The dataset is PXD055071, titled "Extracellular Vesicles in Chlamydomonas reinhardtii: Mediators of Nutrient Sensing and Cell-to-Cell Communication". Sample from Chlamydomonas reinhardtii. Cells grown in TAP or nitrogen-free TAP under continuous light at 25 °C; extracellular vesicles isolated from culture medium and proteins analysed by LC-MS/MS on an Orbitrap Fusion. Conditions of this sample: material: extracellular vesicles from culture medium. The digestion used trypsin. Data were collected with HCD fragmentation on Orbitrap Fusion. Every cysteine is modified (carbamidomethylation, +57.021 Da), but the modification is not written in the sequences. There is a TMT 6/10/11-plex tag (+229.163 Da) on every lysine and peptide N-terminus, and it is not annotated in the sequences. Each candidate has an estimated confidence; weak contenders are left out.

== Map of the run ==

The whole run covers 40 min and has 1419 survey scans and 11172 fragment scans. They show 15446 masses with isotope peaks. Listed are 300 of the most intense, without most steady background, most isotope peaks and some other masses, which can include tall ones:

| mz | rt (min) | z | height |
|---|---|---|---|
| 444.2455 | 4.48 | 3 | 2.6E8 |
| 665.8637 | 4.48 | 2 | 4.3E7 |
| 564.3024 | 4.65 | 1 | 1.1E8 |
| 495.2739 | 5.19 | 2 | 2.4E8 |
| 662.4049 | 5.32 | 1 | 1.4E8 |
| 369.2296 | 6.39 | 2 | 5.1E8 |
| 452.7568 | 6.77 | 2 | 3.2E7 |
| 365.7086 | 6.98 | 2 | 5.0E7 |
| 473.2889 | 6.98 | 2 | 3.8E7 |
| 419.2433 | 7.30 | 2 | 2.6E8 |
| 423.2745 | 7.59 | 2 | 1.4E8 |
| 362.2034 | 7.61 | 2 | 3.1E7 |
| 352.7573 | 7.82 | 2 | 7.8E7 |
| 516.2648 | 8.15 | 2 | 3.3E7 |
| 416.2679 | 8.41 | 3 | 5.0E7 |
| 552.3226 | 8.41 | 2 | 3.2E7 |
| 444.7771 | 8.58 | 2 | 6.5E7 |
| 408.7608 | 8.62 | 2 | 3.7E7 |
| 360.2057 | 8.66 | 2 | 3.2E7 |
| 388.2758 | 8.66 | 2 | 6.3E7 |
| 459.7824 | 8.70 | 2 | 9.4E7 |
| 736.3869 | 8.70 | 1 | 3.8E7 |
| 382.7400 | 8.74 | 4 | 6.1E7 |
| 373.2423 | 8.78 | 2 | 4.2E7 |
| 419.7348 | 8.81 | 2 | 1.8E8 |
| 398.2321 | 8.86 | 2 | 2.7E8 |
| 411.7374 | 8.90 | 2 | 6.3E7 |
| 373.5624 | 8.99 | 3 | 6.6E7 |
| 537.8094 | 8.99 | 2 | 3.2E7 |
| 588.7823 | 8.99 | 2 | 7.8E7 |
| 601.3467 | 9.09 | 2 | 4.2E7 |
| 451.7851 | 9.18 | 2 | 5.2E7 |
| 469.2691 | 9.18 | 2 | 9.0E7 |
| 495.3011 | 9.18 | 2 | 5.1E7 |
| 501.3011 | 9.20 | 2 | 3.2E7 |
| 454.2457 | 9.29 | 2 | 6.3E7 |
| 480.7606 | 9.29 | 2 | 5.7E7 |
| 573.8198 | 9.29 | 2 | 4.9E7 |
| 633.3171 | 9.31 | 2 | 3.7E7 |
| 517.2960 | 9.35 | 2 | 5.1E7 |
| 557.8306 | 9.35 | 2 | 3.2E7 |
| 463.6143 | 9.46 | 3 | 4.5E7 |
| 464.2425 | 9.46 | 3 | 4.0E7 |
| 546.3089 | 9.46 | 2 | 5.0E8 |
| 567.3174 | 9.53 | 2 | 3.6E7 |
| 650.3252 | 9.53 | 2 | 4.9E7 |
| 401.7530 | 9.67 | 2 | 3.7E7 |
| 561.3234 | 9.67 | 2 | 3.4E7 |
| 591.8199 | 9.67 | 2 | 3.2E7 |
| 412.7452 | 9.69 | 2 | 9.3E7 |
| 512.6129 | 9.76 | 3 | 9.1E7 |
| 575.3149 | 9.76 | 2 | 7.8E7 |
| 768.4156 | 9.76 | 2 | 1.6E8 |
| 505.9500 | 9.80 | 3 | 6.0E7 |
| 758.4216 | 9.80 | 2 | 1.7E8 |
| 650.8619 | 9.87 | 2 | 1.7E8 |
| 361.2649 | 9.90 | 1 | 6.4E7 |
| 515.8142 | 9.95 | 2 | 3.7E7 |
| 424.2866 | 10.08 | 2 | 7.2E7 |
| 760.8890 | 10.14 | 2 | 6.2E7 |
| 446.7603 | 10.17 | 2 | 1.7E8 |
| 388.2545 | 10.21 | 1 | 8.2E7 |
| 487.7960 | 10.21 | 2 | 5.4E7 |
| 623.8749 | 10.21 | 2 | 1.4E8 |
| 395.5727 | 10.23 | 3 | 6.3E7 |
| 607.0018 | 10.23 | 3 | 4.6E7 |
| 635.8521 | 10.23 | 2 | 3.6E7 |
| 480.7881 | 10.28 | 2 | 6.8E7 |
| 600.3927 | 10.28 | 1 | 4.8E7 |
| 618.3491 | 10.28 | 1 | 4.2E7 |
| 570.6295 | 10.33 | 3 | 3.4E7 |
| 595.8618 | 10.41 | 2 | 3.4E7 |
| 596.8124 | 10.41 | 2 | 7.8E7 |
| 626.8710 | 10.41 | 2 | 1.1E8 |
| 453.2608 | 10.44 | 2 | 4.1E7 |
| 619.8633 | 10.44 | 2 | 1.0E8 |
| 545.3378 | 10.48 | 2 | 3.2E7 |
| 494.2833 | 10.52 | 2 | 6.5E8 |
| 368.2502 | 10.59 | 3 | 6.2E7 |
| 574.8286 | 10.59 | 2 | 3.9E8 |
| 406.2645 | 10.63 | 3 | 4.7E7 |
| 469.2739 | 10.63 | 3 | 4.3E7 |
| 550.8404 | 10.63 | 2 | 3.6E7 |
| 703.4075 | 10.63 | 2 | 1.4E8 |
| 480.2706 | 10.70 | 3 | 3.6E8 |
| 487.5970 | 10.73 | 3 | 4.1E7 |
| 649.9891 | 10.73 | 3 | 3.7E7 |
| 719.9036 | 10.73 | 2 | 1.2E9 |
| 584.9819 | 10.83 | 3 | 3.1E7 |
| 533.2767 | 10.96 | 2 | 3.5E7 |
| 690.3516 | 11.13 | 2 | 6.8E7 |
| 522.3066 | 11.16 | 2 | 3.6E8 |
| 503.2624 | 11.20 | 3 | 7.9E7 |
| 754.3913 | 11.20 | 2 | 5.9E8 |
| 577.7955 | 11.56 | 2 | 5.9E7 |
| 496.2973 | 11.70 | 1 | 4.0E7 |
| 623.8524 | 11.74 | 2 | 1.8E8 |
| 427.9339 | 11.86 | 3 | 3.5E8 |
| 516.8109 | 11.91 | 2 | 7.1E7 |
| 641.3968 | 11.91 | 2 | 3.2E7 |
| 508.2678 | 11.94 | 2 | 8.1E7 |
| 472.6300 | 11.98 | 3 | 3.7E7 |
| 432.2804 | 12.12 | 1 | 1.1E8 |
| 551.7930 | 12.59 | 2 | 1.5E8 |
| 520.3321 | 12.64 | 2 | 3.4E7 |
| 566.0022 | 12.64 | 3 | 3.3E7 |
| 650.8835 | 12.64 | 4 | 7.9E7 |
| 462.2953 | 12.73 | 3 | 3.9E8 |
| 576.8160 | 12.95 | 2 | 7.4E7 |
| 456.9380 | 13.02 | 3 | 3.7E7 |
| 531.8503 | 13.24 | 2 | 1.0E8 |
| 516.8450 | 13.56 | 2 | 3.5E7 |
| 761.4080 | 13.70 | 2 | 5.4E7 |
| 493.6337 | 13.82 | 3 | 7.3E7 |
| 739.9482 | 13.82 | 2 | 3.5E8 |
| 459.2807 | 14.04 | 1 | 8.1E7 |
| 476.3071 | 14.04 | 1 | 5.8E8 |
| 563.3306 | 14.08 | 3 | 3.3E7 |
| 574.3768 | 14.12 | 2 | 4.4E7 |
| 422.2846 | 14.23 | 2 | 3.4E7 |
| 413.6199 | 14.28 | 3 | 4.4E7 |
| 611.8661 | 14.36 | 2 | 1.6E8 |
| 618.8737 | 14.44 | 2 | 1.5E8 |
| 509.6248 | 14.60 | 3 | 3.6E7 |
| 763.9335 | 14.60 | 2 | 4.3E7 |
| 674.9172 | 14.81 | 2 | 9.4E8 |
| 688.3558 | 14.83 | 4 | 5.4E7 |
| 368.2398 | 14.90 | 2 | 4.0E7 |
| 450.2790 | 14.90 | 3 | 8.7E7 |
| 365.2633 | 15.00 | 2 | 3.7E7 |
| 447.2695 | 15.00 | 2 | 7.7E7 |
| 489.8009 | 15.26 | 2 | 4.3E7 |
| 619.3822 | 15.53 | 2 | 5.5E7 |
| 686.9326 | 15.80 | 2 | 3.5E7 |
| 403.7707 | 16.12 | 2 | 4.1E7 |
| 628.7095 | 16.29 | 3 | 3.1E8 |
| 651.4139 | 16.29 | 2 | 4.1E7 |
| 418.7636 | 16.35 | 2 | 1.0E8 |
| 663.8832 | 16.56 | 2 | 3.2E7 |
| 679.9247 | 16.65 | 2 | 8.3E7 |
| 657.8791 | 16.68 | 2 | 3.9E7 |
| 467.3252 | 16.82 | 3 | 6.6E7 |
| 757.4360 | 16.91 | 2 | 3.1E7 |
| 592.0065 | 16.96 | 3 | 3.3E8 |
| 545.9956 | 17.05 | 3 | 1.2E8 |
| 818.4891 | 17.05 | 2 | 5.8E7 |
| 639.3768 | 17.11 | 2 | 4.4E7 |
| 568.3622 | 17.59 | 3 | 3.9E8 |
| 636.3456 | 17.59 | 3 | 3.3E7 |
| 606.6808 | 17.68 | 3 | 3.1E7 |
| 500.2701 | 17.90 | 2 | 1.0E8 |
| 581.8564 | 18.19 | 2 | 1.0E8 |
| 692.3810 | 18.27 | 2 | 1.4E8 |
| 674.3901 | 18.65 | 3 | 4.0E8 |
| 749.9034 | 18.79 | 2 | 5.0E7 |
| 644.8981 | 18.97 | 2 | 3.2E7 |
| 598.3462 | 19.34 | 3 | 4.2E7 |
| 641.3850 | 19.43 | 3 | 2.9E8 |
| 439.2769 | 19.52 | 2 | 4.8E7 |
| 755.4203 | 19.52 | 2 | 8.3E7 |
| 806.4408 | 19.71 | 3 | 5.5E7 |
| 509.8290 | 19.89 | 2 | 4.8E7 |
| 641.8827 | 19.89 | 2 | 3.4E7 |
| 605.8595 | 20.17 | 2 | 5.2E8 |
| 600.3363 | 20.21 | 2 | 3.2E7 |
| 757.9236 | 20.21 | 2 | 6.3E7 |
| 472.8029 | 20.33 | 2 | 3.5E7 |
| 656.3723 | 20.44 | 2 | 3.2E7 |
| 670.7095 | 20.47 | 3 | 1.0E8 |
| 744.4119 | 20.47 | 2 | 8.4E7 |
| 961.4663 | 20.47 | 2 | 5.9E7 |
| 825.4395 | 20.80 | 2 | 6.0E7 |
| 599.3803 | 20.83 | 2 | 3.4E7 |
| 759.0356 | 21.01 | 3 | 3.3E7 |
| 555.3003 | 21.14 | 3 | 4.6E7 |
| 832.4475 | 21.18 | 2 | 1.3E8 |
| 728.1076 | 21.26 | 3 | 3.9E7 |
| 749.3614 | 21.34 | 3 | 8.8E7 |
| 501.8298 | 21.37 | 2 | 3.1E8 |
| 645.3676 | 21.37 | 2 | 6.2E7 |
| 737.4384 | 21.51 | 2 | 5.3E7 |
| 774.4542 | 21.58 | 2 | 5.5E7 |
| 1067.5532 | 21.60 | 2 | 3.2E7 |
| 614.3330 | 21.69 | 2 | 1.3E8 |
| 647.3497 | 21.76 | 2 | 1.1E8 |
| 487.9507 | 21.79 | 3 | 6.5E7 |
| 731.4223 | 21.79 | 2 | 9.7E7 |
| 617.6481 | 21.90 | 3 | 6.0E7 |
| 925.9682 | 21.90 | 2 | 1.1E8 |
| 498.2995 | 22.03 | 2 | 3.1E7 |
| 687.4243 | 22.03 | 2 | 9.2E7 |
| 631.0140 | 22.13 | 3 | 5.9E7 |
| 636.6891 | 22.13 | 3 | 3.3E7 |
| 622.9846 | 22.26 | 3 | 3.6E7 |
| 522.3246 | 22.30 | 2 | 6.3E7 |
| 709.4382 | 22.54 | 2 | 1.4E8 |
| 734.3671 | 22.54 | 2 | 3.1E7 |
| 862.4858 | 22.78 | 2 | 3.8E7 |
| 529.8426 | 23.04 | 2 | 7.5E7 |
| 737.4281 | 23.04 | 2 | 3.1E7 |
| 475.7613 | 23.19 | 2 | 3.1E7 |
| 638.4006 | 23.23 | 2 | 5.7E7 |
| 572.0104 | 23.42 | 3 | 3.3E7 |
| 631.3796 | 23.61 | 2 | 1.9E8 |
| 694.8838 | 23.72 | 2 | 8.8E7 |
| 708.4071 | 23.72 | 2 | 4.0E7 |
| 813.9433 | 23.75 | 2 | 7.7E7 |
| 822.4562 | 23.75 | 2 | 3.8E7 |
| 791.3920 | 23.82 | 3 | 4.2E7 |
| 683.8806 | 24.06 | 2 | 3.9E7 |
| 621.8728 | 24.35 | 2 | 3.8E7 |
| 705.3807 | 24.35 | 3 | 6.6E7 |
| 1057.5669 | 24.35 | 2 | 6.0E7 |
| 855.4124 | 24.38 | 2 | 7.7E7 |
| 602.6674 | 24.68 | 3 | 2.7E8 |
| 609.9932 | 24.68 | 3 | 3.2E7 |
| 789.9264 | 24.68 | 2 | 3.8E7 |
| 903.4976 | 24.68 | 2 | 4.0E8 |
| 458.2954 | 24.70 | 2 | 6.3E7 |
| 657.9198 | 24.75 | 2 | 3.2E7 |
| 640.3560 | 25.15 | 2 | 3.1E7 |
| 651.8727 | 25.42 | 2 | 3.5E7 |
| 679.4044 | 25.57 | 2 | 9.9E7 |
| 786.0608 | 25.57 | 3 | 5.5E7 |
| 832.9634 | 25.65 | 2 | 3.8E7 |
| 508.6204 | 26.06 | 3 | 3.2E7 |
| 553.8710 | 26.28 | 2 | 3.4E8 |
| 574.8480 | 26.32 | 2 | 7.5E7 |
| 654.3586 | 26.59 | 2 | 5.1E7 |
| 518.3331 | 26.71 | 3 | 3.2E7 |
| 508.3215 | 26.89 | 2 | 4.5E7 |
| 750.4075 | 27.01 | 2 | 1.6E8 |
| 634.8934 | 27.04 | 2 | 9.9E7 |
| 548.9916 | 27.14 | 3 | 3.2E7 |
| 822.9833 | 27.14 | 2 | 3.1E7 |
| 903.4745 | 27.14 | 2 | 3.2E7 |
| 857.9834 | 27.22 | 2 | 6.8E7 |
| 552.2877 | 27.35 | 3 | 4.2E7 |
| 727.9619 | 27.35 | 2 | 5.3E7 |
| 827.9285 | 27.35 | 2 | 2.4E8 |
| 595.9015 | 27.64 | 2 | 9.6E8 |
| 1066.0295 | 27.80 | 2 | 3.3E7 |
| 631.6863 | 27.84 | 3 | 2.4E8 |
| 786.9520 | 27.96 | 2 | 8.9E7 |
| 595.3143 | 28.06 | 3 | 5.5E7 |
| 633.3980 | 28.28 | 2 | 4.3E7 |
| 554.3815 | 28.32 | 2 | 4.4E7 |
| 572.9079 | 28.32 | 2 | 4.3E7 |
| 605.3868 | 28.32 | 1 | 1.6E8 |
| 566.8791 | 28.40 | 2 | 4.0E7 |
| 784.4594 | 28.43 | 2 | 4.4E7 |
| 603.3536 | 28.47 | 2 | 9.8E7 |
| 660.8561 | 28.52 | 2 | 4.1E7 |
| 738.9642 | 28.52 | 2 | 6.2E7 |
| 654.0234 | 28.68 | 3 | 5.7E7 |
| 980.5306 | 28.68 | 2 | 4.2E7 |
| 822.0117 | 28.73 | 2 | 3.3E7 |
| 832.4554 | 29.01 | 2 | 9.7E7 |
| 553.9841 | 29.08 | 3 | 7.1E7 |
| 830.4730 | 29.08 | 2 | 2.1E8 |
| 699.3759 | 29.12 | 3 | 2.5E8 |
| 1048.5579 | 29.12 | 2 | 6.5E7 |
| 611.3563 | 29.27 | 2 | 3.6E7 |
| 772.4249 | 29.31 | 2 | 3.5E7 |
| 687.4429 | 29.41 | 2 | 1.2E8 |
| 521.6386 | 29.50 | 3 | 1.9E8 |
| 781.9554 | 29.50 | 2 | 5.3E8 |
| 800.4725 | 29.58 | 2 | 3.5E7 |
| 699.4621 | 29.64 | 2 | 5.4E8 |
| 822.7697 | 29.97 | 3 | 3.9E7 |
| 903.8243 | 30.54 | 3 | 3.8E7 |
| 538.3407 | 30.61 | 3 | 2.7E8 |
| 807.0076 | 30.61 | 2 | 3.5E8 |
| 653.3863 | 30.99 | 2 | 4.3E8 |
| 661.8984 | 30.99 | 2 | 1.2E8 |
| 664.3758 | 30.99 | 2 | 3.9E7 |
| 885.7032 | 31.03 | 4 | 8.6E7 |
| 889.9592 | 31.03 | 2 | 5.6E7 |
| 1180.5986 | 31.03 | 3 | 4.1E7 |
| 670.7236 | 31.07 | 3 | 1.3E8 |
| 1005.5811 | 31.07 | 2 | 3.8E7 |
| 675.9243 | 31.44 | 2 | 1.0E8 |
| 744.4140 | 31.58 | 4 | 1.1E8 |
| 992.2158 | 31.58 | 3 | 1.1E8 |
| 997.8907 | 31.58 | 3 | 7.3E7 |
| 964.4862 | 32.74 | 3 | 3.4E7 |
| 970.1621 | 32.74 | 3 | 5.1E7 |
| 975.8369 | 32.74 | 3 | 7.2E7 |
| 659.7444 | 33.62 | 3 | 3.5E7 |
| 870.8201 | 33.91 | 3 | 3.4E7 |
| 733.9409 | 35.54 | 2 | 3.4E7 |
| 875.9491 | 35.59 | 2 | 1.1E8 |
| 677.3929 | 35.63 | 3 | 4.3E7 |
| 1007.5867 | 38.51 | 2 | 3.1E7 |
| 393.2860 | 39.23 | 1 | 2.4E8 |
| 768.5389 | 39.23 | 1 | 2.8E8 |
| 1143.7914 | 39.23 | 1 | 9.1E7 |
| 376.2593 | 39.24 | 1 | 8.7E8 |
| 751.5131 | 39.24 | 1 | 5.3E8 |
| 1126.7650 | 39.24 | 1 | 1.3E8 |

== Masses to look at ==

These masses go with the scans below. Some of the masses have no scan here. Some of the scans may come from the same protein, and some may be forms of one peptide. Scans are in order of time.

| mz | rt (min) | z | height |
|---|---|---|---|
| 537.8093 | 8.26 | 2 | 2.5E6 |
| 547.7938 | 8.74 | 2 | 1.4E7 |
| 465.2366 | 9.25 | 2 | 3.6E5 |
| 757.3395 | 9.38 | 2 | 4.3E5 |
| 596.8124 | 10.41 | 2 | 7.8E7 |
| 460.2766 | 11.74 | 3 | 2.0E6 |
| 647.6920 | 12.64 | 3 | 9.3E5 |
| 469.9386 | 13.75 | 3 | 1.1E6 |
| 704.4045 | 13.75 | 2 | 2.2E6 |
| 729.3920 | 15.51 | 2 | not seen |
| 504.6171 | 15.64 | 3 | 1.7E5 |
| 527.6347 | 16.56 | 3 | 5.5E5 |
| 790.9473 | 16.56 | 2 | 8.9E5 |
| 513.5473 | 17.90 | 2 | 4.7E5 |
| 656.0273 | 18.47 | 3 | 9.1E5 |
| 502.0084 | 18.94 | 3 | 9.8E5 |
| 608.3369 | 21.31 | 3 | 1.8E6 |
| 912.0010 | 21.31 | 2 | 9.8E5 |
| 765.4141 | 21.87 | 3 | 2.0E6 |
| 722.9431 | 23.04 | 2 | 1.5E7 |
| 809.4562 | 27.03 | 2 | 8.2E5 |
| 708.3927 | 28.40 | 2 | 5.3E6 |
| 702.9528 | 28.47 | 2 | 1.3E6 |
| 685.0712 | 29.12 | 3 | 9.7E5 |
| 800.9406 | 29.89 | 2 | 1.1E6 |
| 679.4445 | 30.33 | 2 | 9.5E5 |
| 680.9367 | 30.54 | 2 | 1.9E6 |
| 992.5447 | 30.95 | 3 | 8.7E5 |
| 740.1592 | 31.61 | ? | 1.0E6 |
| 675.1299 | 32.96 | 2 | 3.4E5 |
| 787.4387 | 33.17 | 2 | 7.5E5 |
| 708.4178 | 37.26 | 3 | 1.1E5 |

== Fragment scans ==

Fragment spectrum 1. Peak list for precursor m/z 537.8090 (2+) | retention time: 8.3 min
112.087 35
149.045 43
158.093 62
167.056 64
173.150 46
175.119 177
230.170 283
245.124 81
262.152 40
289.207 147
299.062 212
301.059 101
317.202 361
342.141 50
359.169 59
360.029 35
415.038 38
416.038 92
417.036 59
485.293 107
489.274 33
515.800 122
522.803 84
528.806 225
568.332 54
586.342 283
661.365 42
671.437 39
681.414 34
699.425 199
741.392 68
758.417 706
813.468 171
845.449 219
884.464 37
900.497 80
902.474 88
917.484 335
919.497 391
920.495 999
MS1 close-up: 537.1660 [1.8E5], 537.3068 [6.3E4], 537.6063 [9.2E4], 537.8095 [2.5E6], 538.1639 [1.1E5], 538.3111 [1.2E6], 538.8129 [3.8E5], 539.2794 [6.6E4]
Best candidate: SPATLNSR
Confidence: 99%
From: Trypsin (P00761, Sus scrofa), a common contaminant
Fragment ions:
758.417 y7
317.202 b1
586.342 b4
230.170 intact tag
528.806 precursor-H2O(2+)
699.425 b5
175.119 y1
813.468 b6
289.207 a1
485.293 b3
245.124 y2-NH3
900.497 b7
741.392 y7-NH3
158.093 y1-NH3
359.169 y3-NH3
568.332 b4-H2O
661.365 y6
262.152 y2
112.087 R-NH3 immonium
681.414 b5-H2O
489.274 y4

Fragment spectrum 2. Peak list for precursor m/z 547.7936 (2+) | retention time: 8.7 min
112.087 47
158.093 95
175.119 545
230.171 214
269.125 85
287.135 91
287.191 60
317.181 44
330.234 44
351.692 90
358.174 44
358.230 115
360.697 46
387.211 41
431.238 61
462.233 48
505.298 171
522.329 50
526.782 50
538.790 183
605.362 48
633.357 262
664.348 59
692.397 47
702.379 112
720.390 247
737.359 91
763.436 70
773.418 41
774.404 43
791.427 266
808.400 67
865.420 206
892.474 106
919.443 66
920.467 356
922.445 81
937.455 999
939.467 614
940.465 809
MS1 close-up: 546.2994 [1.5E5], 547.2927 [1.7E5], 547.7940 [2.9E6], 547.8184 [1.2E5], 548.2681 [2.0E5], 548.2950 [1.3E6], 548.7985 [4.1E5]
Best candidate: GAFQSAER
Confidence: 99%
From: Uncharacterized protein (CHLRE_16g657350v5, A8J8I4)
Fragment ions:
175.119 y1
920.467 b7
791.427 b6
633.357 b4
720.390 b5
230.171 intact tag
538.790 precursor-H2O(2+)
505.298 b3
358.230 b2
702.379 b5-H2O
892.474 a7
158.093 y1-NH3
737.359 y6
287.135 y2-NH3
763.436 a6
808.400 y7
287.191 b1
462.233 y4
605.362 a4
112.087 R-NH3 immonium
692.397 a5
330.234 a2
358.174 y3-NH3
774.404 b6-NH3
773.418 b6-H2O

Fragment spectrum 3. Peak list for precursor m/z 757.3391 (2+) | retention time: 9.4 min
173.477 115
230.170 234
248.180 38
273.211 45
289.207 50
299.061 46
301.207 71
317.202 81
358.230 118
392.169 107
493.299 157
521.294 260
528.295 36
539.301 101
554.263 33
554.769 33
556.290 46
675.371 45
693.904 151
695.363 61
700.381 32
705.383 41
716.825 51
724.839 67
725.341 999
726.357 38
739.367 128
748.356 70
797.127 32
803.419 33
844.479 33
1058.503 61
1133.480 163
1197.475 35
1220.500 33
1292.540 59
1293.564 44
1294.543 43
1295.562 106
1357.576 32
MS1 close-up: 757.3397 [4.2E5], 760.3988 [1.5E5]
Best candidate: SPNFQGM(+15.99)DCGR
Confidence: 90%
From: DUF2470 domain-containing protein (CHLRE_02g098250v5, A8I247)
Fragment ions:
725.341 precursor-CH4SO(2+)
230.170 intact tag
1133.480 y10-CH4SO
392.169 y3
317.202 b1
1058.503 b8-CH4SO
289.207 a1
675.371 b4
528.295 b3
1197.475 y10
803.419 b5

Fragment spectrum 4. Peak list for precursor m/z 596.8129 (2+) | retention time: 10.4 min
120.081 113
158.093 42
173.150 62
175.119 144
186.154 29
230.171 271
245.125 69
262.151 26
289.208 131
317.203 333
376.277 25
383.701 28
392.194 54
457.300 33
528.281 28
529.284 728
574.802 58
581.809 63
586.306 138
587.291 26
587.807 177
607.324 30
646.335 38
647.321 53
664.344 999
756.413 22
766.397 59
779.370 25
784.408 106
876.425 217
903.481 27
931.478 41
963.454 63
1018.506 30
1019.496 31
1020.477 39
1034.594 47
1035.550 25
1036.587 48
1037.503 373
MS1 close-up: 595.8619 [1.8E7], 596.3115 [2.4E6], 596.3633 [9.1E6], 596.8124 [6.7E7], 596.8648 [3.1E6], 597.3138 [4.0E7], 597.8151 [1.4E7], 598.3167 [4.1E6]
Best candidate: SPDGPTFSR
Confidence: 99%
From: Chitin-binding type-4 domain-containing protein (CHLRE_06g273100v5, A0A2K3DNH4)
Fragment ions:
664.344 y6
529.284 b3
317.203 b1
230.171 intact tag
876.425 y8
587.807 precursor-H2O(2+)
175.119 y1
586.306 b4
289.208 a1
120.081 F immonium
784.408 b6
245.125 y2-NH3
766.397 b6-H2O
392.194 y3-NH3
647.321 y6-NH3
158.093 y1-NH3
931.478 b7
646.335 y6-H2O
607.324 y5
1018.506 b8
903.481 a7
262.151 y2
779.370 y7
756.413 a6

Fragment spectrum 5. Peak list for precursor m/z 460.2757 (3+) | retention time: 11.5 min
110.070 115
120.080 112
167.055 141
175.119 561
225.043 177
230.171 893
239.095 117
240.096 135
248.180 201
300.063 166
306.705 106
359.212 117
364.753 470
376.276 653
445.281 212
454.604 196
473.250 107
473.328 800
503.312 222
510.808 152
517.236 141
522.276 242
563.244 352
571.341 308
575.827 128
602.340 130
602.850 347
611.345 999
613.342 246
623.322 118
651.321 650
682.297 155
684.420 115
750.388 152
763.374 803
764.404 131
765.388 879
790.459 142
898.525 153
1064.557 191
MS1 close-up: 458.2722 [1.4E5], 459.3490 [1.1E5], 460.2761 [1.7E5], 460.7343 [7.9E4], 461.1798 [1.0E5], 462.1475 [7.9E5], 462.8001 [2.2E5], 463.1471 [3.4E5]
Best candidate: EYEVPKR
Confidence: 95%
From: Peptidyl serine alpha-galactosyltransferase (SGT1, H3JU05)
Fragment ions:
230.171 intact tag
651.321 b3
175.119 y1
364.753 y4(2+)
602.850 b6(2+)
522.276 b2
454.604 precursor-NH3(3+)
750.388 b4
510.808 y6(2+)
623.322 a3
359.212 b1
306.705 y3-NH3(2+)

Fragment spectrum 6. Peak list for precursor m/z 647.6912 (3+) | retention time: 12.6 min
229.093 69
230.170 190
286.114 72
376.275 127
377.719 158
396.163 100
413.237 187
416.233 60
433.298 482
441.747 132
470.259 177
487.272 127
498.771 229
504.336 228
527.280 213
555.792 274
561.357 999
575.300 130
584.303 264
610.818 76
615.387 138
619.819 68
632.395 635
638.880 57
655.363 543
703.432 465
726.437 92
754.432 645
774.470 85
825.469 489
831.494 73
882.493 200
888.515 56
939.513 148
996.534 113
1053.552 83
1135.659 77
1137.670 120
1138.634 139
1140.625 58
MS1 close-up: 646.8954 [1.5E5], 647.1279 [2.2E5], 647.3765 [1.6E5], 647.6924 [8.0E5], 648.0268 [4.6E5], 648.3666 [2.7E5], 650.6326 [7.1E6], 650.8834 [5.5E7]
Best candidate: ADAPAVAGGGGGGAAAGAGK
Confidence: 99%
From: 3-beta hydroxysteroid dehydrogenase/isomerase domain-containing protein (CHLRE_12g518650v5, A8J664)
Fragment ions:
561.357 y4
754.432 b6
632.395 y5
655.363 b5
825.469 b7
433.298 y2
703.432 y6
504.336 y3
882.493 b8
230.170 intact tag
939.513 b9
487.272 b3
376.275 y1
996.534 b10
726.437 a6
774.470 y7
1053.552 b11
831.494 y8
229.093 int GGGG
416.233 b2
888.515 y9

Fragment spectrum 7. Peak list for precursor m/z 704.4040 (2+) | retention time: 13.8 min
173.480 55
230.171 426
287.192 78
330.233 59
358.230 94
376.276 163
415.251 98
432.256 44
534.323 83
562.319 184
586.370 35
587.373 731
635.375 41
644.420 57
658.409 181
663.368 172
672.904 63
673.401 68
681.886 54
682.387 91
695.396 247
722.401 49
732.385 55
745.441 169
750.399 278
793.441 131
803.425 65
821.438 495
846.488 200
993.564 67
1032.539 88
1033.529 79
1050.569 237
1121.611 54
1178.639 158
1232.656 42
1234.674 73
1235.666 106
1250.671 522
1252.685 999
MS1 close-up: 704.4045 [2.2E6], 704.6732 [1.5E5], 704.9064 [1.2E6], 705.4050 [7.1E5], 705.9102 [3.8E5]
Best candidate: GAGFTSAPNK
Confidence: 99%
From: Uncharacterized protein (CHLRE_07g335750v5, A8JCJ2)
Fragment ions:
587.373 y3
821.438 b7
230.171 intact tag
750.399 b6
695.396 precursor-H2O(2+)
846.488 y6
562.319 b4
658.409 y4
663.368 b5
745.441 y5
376.276 y1
793.441 a7
415.251 b3
358.230 b2
1032.539 b9
534.323 a4
287.192 b1
993.564 y7
803.425 b7-H2O
330.233 a2
732.385 b6-H2O
1121.611 y9
722.401 a6
635.375 a5

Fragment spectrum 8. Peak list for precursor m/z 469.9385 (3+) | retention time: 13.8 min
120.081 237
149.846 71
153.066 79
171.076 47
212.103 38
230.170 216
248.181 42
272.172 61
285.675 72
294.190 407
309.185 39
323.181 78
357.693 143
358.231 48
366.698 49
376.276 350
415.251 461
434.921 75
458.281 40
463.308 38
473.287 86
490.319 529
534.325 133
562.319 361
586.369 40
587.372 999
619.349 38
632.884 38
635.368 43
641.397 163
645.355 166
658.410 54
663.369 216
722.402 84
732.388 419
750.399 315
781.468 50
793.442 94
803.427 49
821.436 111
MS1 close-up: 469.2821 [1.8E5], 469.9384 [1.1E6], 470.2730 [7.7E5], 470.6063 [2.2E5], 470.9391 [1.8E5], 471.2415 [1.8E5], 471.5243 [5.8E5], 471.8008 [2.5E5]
The same neutral mass as scan 7, at another charge and at about the same time. Shared peaks include that scan's b3, b4, b5, b6, b7, y1, y3 and y4.
Best candidate: GAGFTSAPNK
Confidence: 99%
From: Uncharacterized protein (CHLRE_07g335750v5, A8JCJ2)
Fragment ions:
587.372 y3
490.319 y2
415.251 b3
732.388 b6-H2O
294.190 y3(2+)
562.319 b4
376.276 y1
750.399 b6
120.081 F immonium
663.369 b5
230.170 intact tag
645.355 b5-H2O
534.325 a4
821.436 b7
793.442 a7
722.402 a6
285.675 y3-NH3(2+)
658.410 y4
803.427 b7-H2O
358.231 b2
635.368 a5
212.103 int PN

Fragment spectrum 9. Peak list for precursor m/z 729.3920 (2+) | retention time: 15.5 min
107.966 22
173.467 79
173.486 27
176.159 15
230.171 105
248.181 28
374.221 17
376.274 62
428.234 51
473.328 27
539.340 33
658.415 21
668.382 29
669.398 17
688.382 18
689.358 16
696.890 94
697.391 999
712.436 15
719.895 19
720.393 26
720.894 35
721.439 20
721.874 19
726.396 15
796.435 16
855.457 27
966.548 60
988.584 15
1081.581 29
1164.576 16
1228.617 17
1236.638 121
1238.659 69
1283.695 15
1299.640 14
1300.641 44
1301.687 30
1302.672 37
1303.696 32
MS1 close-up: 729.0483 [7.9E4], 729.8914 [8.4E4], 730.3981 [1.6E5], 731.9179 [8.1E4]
Best candidate: M(+15.99)DGLQEYK
Confidence: 90%
From: DNA-directed RNA polymerase subunit (rpoC1, A0A218N8D6)
Fragment ions:
697.391 precursor-CH4SO(2+)
230.171 intact tag
376.274 y1
966.548 y6
428.234 b2-CH4SO
720.894 precursor-H2O(2+) isotope
539.340 y2
1081.581 y7
668.382 y3
720.393 precursor-H2O(2+)
796.435 y4
726.396 b5-CH4SO

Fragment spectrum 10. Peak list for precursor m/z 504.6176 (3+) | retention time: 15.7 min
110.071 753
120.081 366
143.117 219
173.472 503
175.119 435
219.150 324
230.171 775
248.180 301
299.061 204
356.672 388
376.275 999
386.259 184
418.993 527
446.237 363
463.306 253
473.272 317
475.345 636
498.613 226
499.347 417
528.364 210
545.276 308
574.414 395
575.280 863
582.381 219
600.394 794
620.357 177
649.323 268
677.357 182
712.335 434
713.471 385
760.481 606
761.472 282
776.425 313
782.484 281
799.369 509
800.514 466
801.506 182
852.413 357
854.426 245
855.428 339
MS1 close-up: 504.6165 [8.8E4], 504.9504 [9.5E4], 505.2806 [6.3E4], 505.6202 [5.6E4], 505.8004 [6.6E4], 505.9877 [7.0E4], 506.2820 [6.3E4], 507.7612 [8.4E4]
Best candidate: LGVTLSHEEAAR
Confidence: 99%
From: Dynein regulatory complex protein 11 (DRC11, A8IHT2)
Fragment ions:
575.280 y5
600.394 b4
230.171 intact tag
110.071 H immonium
799.369 y7
800.514 b6
175.119 y1
712.335 y6
499.347 b3
356.672 y6(2+)
713.471 b5
446.237 y4
782.484 b6-H2O
498.613 precursor-H2O(3+)
582.381 b4-H2O

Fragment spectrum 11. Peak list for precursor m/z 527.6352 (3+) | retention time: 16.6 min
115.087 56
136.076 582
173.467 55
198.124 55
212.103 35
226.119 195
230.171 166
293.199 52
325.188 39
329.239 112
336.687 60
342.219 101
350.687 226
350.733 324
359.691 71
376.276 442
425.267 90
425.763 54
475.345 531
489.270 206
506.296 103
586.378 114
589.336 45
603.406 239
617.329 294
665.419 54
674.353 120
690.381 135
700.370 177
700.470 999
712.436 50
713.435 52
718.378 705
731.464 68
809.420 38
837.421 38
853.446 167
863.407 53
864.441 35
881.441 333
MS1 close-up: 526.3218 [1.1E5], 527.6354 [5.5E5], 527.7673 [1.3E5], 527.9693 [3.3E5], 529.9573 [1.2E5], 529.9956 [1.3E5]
Best candidate: VCQTYPQVK
Confidence: 99%
From: Uridine kinase (CHLRE_16g681850v5, A0A2K3CV13)
Fragment ions:
718.378 b4
136.076 Y immonium
475.345 y2
376.276 y1
881.441 b5
350.733 y4(2+)
617.329 b3
603.406 y3
489.270 b2
226.119 int PQ
700.370 b4-H2O
853.446 a5
230.171 intact tag
690.381 a4
586.378 y3-NH3
329.239 b1
342.219 y4-NH3(2+)
198.124 int PQ-CO
589.336 a3
325.188 int PQV

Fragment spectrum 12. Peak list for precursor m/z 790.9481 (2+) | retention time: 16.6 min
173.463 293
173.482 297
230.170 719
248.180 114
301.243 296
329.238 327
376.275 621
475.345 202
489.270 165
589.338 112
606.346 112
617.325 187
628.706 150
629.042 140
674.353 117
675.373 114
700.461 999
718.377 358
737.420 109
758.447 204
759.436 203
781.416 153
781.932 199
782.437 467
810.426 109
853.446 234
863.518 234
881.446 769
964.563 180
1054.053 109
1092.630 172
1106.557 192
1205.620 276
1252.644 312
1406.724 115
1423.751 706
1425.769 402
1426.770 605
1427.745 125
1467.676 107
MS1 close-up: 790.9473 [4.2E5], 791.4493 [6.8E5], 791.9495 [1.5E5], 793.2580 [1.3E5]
The same neutral mass as scan 11, at another charge and at about the same time. Recurring here: that scan's b1, b2, b3, b4, b5, y1 and y2.
Best candidate: VCQTYPQVK
Confidence: 99%
From: Uridine kinase (CHLRE_16g681850v5, A0A2K3CV13)
Fragment ions:
700.461 y4
881.446 b5
230.170 intact tag
376.275 y1
782.437 precursor-NH3(2+)
718.377 b4
329.238 b1
1252.644 y8
301.243 a1
1205.620 b8
863.518 y5
853.446 a5
475.345 y2
781.932 precursor-H2O(2+)
1106.557 b7
617.325 b3
964.563 y6
1092.630 y7
489.270 b2
589.338 a3

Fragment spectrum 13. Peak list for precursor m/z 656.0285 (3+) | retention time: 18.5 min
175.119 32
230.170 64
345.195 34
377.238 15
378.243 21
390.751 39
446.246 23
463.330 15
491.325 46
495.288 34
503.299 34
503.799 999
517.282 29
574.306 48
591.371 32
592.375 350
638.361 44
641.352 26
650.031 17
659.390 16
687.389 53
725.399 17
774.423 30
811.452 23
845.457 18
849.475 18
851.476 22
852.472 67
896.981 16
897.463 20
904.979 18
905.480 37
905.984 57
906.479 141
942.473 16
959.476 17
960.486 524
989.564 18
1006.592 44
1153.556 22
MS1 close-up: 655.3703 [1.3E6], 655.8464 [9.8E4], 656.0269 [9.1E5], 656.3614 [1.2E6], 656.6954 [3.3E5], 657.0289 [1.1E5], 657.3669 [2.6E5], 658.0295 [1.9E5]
Best candidate: DTAGLSADPETFKR
Confidence: 99%
From: Chlorophyll a-b binding protein of LHCII type I, chloroplastic (cabII-1, P14273)
Fragment ions:
503.799 y6(2+)
960.486 b8
230.170 intact tag
687.389 b5
574.306 b4
1006.592 y6
390.751 y4(2+)
345.195 b1
495.288 y6-NH3(2+)
175.119 y1
774.423 b6
517.282 b3
446.246 b2
845.457 b7
989.564 y6-NH3
650.031 precursor-H2O(3+)
725.399 y11(2+)
659.390 a5
942.473 b8-H2O

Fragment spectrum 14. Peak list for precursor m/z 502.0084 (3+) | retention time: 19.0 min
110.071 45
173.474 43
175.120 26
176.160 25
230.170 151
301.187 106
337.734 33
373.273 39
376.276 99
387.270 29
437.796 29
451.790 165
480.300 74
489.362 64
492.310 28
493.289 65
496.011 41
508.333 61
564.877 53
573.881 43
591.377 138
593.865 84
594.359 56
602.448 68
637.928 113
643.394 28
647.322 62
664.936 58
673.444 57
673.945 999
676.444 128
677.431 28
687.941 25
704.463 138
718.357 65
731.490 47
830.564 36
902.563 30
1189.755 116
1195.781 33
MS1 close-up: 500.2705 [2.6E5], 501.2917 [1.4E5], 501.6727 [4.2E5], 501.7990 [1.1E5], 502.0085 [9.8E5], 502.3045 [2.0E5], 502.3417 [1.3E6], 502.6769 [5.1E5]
Best candidate: SKVEIIK
Confidence: 99%
From: Uncharacterized protein (CHLRE_08g365692v5, A0A2K3DGU2)
Fragment ions:
451.790 b4(2+)
230.170 intact tag
376.276 y1
602.448 y3
489.362 y2
508.333 b5(2+)
564.877 b6(2+)
731.490 y4
496.011 precursor-H2O(3+)
830.564 y5
337.734 b2(2+)
902.563 b4
387.270 b3(2+)

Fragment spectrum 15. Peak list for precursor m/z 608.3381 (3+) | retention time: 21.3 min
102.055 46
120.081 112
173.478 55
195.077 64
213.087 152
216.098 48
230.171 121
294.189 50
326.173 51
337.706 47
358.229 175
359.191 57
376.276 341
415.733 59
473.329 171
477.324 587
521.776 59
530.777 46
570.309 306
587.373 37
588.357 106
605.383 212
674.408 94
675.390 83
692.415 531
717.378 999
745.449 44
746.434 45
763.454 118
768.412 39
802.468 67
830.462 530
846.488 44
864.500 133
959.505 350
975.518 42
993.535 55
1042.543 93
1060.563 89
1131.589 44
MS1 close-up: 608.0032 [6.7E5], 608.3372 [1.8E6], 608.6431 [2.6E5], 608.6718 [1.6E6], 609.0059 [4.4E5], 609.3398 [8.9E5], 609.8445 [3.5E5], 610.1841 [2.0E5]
Best candidate: QPDFIETASQTK
Confidence: 99%
From: DNA-directed RNA polymerase subunit (rpoC1, A0A218N8D6)
Fragment ions:
717.378 b4
477.324 y2
692.415 y4
830.462 b5
959.505 b6
376.276 y1
570.309 b3
605.383 y3
358.229 b1
213.087 int PD
864.500 y6
230.171 intact tag
763.454 y5
120.081 F immonium
588.357 y3-NH3
674.408 y4-H2O
1042.543 b7-H2O
675.390 y4-NH3
802.468 a5
993.535 y7
294.189 y3-H2O(2+)
216.098 int SQ
337.706 y4-H2O(2+)
102.055 E immonium
846.488 y6-H2O
1131.589 b8
587.373 y3-H2O

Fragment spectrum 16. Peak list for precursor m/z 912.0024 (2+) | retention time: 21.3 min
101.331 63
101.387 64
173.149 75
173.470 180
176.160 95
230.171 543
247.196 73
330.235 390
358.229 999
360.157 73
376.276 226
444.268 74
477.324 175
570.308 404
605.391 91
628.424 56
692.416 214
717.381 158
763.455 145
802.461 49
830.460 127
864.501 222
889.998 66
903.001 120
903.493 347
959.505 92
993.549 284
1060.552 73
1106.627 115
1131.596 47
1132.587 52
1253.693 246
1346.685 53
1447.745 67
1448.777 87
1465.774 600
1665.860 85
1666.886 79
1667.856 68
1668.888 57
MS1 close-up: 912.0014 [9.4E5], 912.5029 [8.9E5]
The same neutral mass as scan 15, at another charge and at about the same time. Recurring here: scan 15's b8, y1, y2, y3, y4, y5, y6 and y7.
Best candidate: QPDFIETASQTK
Confidence: 99%
From: DNA-directed RNA polymerase subunit (rpoC1, A0A218N8D6)
Fragment ions:
358.229 b1
1465.774 y11
230.171 intact tag
570.308 b3
330.235 a1
903.493 precursor-NH3(2+)
993.549 y7
1253.693 y9
376.276 y1
864.501 y6
692.416 y4
477.324 y2
717.381 b4
763.455 y5
830.460 b5
903.001 precursor-H2O(2+)
1106.627 y8
959.505 b6
605.391 y3
360.157 int PDF
1060.552 b7
1447.745 b11
1346.685 b10
1131.596 b8

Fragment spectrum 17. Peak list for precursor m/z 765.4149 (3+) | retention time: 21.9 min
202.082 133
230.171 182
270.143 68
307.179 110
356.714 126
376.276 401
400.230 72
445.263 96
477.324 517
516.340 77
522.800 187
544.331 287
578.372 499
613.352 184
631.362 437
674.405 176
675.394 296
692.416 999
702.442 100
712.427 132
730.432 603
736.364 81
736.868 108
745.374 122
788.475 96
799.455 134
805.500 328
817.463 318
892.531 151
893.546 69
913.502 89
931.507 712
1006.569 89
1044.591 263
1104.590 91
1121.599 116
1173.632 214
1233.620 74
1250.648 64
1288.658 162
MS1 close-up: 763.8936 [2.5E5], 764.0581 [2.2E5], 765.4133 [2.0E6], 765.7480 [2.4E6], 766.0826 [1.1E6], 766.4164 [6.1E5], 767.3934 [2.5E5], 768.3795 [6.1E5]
Best candidate: TNVSVSNLEDNSLNTTK
Confidence: 99%
From: DNA-directed RNA polymerase subunit (rpoC1, A0A218N8D6)
Fragment ions:
692.416 y4
931.507 b7
730.432 b5
477.324 y2
578.372 y3
631.362 b4
376.276 y1
805.500 y5
817.463 b6
675.394 y4-NH3
544.331 b3
1044.591 b8
1173.632 b9
613.352 b4-H2O
230.171 intact tag
674.405 y4-H2O
1288.658 b10
892.531 y6
799.455 b6-H2O
202.082 int SN
712.427 b5-H2O
1121.599 y8
788.475 y5-NH3
445.263 b2
1006.569 y7
913.502 b7-H2O
516.340 a3
1233.620 y9-NH3
1250.648 y9

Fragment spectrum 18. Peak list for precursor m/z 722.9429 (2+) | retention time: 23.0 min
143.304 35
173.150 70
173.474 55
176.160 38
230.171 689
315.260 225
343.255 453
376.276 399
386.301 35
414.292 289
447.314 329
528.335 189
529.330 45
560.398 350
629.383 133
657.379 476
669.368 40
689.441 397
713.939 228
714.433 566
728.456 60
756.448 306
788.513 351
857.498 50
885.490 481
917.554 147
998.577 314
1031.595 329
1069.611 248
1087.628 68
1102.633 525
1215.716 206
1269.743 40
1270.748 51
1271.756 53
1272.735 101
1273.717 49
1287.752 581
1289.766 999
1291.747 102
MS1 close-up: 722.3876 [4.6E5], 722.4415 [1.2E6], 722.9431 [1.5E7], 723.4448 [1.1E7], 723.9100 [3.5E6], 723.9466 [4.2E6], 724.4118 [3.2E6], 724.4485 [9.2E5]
Best candidate: LANEVELAK
Confidence: 99%
From: Uncharacterized protein (CHLRE_07g335750v5, A8JCJ2)
Fragment ions:
230.171 intact tag
714.433 precursor-NH3(2+)
1102.633 y8
885.490 b6
657.379 b4
343.255 b1
376.276 y1
689.441 y4
788.513 y5
560.398 y3
1031.595 y7
447.314 y2
998.577 b7
756.448 b5
414.292 b2
1069.611 b8
713.939 precursor-H2O(2+)
315.260 a1
528.335 b3
917.554 y6
629.383 a4
728.456 a5
857.498 a6
386.301 a2

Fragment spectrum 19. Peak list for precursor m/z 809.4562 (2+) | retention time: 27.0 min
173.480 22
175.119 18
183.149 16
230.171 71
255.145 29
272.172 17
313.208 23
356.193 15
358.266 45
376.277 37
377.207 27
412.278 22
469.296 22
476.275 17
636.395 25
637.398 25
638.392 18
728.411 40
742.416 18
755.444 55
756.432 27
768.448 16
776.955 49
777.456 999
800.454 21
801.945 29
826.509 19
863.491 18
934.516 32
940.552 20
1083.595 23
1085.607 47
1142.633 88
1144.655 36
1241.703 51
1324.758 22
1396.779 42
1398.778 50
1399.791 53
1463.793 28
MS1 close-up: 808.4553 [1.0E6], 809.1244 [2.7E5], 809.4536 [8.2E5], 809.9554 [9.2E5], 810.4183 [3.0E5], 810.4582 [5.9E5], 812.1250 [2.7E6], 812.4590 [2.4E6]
Best candidate: M(+15.99)VGPFLGGLQTPR
Confidence: 99%
From: C-type lectin domain-containing protein (CHLRE_06g255200v5, A0A2K3DMC4)
Fragment ions:
777.456 precursor-CH4SO(2+)
1142.633 y11
230.171 intact tag
1241.703 y12
1085.607 y10
728.411 y7
255.145 y2-NH3
377.207 b1
469.296 b3-CH4SO
412.278 b2-CH4SO
800.454 precursor-H2O(2+)
940.552 b8-CH4SO
826.509 b6-CH4SO
175.119 y1
476.275 b2
272.172 y2
356.193 y3-NH3

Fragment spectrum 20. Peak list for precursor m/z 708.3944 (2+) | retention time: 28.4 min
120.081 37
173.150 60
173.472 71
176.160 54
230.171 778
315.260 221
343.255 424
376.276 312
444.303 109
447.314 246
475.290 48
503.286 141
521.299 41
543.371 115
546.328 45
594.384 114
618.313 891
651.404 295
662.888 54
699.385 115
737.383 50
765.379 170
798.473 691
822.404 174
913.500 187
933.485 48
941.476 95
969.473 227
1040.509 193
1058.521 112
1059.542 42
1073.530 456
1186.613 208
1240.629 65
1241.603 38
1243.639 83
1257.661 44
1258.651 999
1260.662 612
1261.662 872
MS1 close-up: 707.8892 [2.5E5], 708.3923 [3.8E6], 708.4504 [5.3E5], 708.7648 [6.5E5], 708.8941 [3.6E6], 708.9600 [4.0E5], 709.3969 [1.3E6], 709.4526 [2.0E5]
Best candidate: LCDFGFAK
Confidence: 99%
From: Uncharacterized protein (CHLRE_16g657350v5, A8J8I4)
Fragment ions:
618.313 b3
230.171 intact tag
798.473 y5
1073.530 y7
343.255 b1
376.276 y1
651.404 y4
447.314 y2
969.473 b6
315.260 a1
1040.509 b7
913.500 y6
822.404 b5
765.379 b4
503.286 b2
699.385 precursor-H2O(2+)
594.384 y3
941.476 a6
737.383 a4
475.290 a2
120.081 F immonium

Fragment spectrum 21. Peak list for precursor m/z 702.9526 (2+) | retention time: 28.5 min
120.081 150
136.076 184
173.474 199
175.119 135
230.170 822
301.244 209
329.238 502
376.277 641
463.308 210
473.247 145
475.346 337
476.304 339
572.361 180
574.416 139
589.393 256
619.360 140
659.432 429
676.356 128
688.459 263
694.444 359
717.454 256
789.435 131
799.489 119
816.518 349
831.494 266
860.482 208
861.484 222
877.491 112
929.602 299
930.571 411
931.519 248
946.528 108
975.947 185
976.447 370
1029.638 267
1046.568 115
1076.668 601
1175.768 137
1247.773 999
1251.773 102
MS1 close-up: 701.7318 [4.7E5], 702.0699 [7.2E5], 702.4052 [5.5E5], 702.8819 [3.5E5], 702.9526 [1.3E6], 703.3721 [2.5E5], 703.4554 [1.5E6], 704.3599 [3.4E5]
Best candidate: VFLQNVVK
Confidence: 99%
From: DNA-directed RNA polymerase subunit (rpoC1, A0A218N8D6)
Fragment ions:
230.170 intact tag
376.277 y1
1076.668 y7
329.238 b1
930.571 b6
694.444 precursor-NH3(2+)
816.518 y5
476.304 b2
475.346 y2
929.602 y6
1029.638 b7
831.494 b5
688.459 y4
717.454 b4
589.393 b3
301.244 a1
120.081 F immonium
574.416 y3
799.489 y5-NH3

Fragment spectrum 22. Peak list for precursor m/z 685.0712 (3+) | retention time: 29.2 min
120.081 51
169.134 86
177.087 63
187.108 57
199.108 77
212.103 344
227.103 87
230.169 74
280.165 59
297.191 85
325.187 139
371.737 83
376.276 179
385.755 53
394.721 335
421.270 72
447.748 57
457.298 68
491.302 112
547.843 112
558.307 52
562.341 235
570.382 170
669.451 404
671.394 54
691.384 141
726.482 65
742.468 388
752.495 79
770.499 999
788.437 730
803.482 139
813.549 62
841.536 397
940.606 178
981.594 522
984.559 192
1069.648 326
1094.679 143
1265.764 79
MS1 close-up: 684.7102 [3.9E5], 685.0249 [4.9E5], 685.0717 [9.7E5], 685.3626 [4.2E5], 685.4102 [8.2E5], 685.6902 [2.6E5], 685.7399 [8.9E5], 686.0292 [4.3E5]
Best candidate: LTLQGVVEPVPEADK
Confidence: 99%
From: DUF2470 domain-containing protein (CHLRE_02g098250v5, A8I247)
Fragment ions:
788.437 y5
841.536 b6
742.468 b5
394.721 y5(2+)
1069.648 b8
562.341 y3
984.559 y7
376.276 y1
940.606 b7
691.384 y4
491.302 y2
227.103 int EP
1265.764 b10
199.108 int EP-CO
230.169 intact tag

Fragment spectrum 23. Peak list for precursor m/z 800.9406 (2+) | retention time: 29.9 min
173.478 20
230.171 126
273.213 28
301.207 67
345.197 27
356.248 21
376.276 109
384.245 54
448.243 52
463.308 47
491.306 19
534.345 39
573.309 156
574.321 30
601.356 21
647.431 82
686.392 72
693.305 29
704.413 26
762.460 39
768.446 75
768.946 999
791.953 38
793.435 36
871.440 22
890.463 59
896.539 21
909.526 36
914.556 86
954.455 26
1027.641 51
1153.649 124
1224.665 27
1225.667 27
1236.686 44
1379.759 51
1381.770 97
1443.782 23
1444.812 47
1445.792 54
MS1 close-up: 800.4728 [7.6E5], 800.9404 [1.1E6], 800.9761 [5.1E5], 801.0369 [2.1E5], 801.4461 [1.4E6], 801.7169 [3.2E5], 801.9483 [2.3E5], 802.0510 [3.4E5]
Best candidate: AM(+15.99)PFFDLASK
Confidence: 90%
From: Uncharacterized protein (CHLRE_07g335750v5, A8JCJ2)
Fragment ions:
768.946 precursor-CH4SO(2+)
230.171 intact tag
1153.649 y8
376.276 y1
647.431 y4
301.207 b1
890.463 b6-CH4SO
384.245 b2-CH4SO
448.243 b2
463.308 y2
1236.686 y9-CH4SO
762.460 y5
534.345 y3
909.526 y6
273.213 a1
954.455 b6
Probably co-isolated: DLDLPINVDK [z=2] - y2 491.306, b3 573.309, b4 686.392, y4 704.413, y6 914.556, y7 1027.641, b9 1224.665

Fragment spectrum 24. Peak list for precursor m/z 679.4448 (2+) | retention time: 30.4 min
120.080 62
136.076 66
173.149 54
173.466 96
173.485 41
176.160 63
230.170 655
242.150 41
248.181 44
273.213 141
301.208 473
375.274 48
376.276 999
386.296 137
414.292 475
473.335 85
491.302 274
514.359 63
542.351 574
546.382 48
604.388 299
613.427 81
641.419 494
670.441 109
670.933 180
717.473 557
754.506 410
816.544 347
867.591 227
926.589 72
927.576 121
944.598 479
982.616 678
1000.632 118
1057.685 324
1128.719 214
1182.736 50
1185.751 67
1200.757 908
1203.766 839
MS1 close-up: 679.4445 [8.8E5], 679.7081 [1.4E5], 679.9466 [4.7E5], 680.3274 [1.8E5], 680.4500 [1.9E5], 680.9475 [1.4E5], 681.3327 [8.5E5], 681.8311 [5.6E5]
Best candidate: AIQVLLDK
Confidence: 98%
From: Uridine kinase (CHLRE_16g681850v5, A0A2K3CV13)
Fragment ions:
376.276 y1
982.616 b7
230.170 intact tag
542.351 b3
717.473 y4
641.419 b4
944.598 y6
414.292 b2
301.208 b1
754.506 b5
816.544 y5
1057.685 y7
604.388 y3
491.302 y2
867.591 b6
670.933 precursor-NH3(2+)
273.213 a1
386.296 a2
927.576 y6-NH3
670.441 precursor-H2O(2+)
613.427 a4
926.589 y6-H2O
514.359 a3
242.150 int IQ

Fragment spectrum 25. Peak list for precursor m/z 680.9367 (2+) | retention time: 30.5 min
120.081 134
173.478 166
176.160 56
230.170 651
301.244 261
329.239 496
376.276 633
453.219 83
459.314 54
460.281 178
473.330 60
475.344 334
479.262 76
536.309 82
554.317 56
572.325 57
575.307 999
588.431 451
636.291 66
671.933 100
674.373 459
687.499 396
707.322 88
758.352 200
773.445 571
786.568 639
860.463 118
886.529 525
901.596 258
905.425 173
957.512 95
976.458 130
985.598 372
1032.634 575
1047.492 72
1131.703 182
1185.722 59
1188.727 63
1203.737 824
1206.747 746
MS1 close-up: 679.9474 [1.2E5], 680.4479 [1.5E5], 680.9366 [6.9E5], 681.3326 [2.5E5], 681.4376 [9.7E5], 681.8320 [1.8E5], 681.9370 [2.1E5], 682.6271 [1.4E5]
Best candidate: VMDVVLVK
Confidence: 99%
From: Uncharacterized protein (CHLRE_10g456600v5, A0A2K3DBL0)
Fragment ions:
575.307 b3
230.170 intact tag
786.568 y5
376.276 y1
1032.634 y7
773.445 b5
886.529 b6
329.239 b1
674.373 b4
588.431 y3
687.499 y4
985.598 b7
475.344 y2
301.244 a1
901.596 y6
460.281 b2
671.933 precursor-H2O(2+)

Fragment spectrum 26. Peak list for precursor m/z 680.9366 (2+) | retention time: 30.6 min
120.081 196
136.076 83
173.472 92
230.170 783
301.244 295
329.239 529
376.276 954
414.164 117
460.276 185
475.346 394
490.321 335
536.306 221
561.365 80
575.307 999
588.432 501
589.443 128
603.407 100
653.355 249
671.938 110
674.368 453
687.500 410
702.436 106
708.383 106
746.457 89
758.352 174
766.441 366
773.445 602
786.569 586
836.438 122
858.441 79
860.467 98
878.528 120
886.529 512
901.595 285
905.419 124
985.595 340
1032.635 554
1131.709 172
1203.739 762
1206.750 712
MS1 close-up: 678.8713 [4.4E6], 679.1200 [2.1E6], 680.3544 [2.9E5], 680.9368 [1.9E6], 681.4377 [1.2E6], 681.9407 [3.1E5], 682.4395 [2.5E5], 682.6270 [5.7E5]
The same precursor as scan 25 and at about the same time. Recurring here: scan 25's b7, y1, y2, y3, y4, y5, y6 and y7.
Best candidate: VMDVVLVK
Confidence: 99%
From: Uncharacterized protein (CHLRE_10g456600v5, A0A2K3DBL0)
Fragment ions:
575.307 b3
376.276 y1
230.170 intact tag
773.445 b5
786.569 y5
1032.635 y7
329.239 b1
886.529 b6
588.432 y3
687.500 y4
475.346 y2
985.595 b7
301.244 a1
901.595 y6
460.276 b2
671.938 precursor-H2O(2+)

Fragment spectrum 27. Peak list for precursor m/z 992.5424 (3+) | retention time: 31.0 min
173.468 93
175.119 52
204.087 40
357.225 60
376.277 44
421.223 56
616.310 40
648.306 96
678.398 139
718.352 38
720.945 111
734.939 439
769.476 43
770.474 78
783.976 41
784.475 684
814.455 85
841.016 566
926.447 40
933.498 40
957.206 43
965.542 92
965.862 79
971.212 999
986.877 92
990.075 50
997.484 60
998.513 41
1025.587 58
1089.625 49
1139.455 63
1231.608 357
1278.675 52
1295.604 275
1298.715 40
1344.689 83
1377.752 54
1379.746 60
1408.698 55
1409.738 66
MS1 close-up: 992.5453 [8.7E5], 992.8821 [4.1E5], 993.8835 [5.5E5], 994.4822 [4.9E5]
Best candidate: SLSLRPSQVTGLVLPSNAQVYDM(+15.99)VR
Confidence: 90%
From: Uncharacterized protein (CHLRE_10g456600v5, A0A2K3DBL0)
Fragment ions:
971.212 precursor-CH4SO(3+)
784.475 b13(2+)
841.016 b14(2+)
734.939 b12(2+)
1231.608 y11-CH4SO
1295.604 y11
678.398 b11(2+)
648.306 y11(2+)
986.877 precursor-NH3(3+)
1344.689 y12-CH4SO
997.484 y8
357.225 y3-CH4SO
1025.587 b18(2+)
421.223 y3
1408.698 y12
175.119 y1
990.075 b17(2+)
1089.625 b19(2+)
769.476 b5-NH3
926.447 y7
616.310 y11-CH4SO(2+)

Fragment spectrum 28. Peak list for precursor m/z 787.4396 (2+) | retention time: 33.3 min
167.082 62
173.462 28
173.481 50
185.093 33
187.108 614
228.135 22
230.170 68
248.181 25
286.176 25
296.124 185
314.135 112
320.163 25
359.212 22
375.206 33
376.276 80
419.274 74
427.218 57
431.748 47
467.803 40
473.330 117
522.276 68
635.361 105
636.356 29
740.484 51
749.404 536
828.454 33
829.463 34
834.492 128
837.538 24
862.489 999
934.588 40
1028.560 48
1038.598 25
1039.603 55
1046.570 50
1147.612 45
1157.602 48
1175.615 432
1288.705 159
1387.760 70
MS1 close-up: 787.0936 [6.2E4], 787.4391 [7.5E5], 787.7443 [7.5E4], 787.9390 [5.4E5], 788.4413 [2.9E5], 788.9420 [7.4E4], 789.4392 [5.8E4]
Best candidate: EYLNLPSEIVPA
Confidence: 99%
From: Plectin/eS10 N-terminal domain-containing protein (CHLRE_09g411100v5, A8J4Q3)
Fragment ions:
862.489 b5
187.108 y2
749.404 b4
1175.615 b8
296.124 int PSE-H2O
1288.705 b9
834.492 a5
314.135 int PSE
635.361 b3
1387.760 b10
522.276 b2
230.170 intact tag
167.082 int PS-H2O
427.218 int LPSE
1046.570 b7
1028.560 b7-H2O
1157.602 b8-H2O
185.093 int PS
286.176 y3
359.212 b1
228.135 int LN

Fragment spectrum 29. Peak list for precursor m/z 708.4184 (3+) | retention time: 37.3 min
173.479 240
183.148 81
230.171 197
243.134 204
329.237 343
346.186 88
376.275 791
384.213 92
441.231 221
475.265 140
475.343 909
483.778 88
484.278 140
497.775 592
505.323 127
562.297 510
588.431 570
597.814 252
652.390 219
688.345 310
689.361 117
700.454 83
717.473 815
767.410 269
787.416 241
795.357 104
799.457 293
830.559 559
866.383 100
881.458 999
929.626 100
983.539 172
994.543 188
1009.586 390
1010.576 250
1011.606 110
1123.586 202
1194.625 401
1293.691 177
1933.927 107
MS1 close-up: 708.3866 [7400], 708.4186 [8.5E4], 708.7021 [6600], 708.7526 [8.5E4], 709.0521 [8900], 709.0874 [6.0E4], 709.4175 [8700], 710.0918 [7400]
Best candidate: VPPEDNIEAVLEIVK
Confidence: 99%
From: MI domain-containing protein (CHLRE_12g529950v5, A0A2K3D4R1)
Fragment ions:
881.458 b6
475.343 y2
717.473 y4
376.275 y1
588.431 y3
830.559 y5
1194.625 b9
329.237 b1
767.410 b5
652.390 b4
243.134 int IE
1123.586 b8
230.171 intact tag
994.543 b7
1293.691 b10
929.626 y6
700.454 y4-NH3

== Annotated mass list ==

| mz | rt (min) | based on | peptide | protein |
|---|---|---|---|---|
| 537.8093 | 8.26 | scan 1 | SPATLNSR | Trypsin (P00761) of Sus scrofa, a contaminant |
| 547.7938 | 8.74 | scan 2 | GAFQSAER | Uncharacterized protein (A8J8I4) |
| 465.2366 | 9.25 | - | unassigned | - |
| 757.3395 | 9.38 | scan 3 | SPNFQGM(+15.99)DCGR | DUF2470 domain-containing protein (A8I247) |
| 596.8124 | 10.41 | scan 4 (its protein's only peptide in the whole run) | SPDGPTFSR | Chitin-binding type-4 domain-containing protein (A0A2K3DNH4) (rests on one peptide) |
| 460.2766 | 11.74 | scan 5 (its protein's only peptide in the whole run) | EYEVPKR | SGT1 (rests on one peptide) |
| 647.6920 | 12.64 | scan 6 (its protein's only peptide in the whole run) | ADAPAVAGGGGGGAAAGAGK | 3-beta hydroxysteroid dehydrogenase/isomerase domain-containing protein (A8J664) (rests on one peptide) |
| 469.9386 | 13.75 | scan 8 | GAGFTSAPNK | Uncharacterized protein (A8JCJ2) |
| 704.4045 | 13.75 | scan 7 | GAGFTSAPNK | Uncharacterized protein (A8JCJ2) |
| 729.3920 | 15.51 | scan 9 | M(+15.99)DGLQEYK | rpoC1 |
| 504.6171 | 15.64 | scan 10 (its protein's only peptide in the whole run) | LGVTLSHEEAAR | DRC11 (rests on one peptide) |
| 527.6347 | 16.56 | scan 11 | VCQTYPQVK | Uridine kinase (A0A2K3CV13) |
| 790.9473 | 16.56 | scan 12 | VCQTYPQVK | Uridine kinase (A0A2K3CV13) |
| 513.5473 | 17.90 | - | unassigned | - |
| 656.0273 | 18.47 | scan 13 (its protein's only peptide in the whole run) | DTAGLSADPETFKR | cabII-1 (rests on one peptide) |
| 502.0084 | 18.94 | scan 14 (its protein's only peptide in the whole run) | SKVEIIK | Uncharacterized protein (A0A2K3DGU2) (rests on one peptide) |
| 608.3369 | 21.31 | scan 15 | QPDFIETASQTK | rpoC1 |
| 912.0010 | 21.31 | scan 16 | QPDFIETASQTK | rpoC1 |
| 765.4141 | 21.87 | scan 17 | TNVSVSNLEDNSLNTTK | rpoC1 |
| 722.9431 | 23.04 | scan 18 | LANEVELAK | Uncharacterized protein (A8JCJ2) |
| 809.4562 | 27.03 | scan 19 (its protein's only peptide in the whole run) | M(+15.99)VGPFLGGLQTPR | C-type lectin domain-containing protein (A0A2K3DMC4) (rests on one peptide) |
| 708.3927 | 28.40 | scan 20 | LCDFGFAK | Uncharacterized protein (A8J8I4) |
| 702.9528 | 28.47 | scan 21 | VFLQNVVK | rpoC1 |
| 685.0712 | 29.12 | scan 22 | LTLQGVVEPVPEADK | DUF2470 domain-containing protein (A8I247) |
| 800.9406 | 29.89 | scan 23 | AM(+15.99)PFFDLASK | Uncharacterized protein (A8JCJ2) |
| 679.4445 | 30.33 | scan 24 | AIQVLLDK | Uridine kinase (A0A2K3CV13) |
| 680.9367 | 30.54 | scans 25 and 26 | VMDVVLVK | Uncharacterized protein (A0A2K3DBL0) |
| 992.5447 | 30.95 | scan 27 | SLSLRPSQVTGLVLPSNAQVYDM(+15.99)VR | Uncharacterized protein (A0A2K3DBL0) |
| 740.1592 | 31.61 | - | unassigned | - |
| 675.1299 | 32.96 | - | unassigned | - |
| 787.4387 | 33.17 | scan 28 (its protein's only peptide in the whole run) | EYLNLPSEIVPA | Plectin/eS10 N-terminal domain-containing protein (A8J4Q3) (rests on one peptide) |
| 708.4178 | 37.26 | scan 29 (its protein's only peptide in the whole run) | VPPEDNIEAVLEIVK | MI domain-containing protein (A0A2K3D4R1) (rests on one peptide) |

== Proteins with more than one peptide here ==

- Scans 2 and 20: 2 peptides of Uncharacterized protein (CHLRE_16g657350v5, A8J8I4). These scans cover residues 197-204 and 356-363 of its 416 residues.
- Scans 3 and 22: 2 peptides of DUF2470 domain-containing protein (CHLRE_02g098250v5, A8I247). These scans cover residues 156-181 of its 336 residues.
- Scans 7, 8, 18 and 23: 3 peptides of Uncharacterized protein (CHLRE_07g335750v5, A8JCJ2). These scans cover residues 82-91, 402-410 and 628-637 of its 782 residues.
- Scans 9, 15, 16, 17 and 21: 4 peptides of DNA-directed RNA polymerase subunit (rpoC1, A0A218N8D6). These scans cover residues 590-597, 702-718, 766-773 and 1194-1205 of its 1932 residues.
- Scans 11, 12 and 24: 2 peptides of Uridine kinase (CHLRE_16g681850v5, A0A2K3CV13). These scans cover residues 389-396 and 418-426 of its 455 residues.
- Scans 25, 26 and 27: 2 peptides of Uncharacterized protein (CHLRE_10g456600v5, A0A2K3DBL0). These scans cover residues 229-236 and 1087-1111 of its 1380 residues.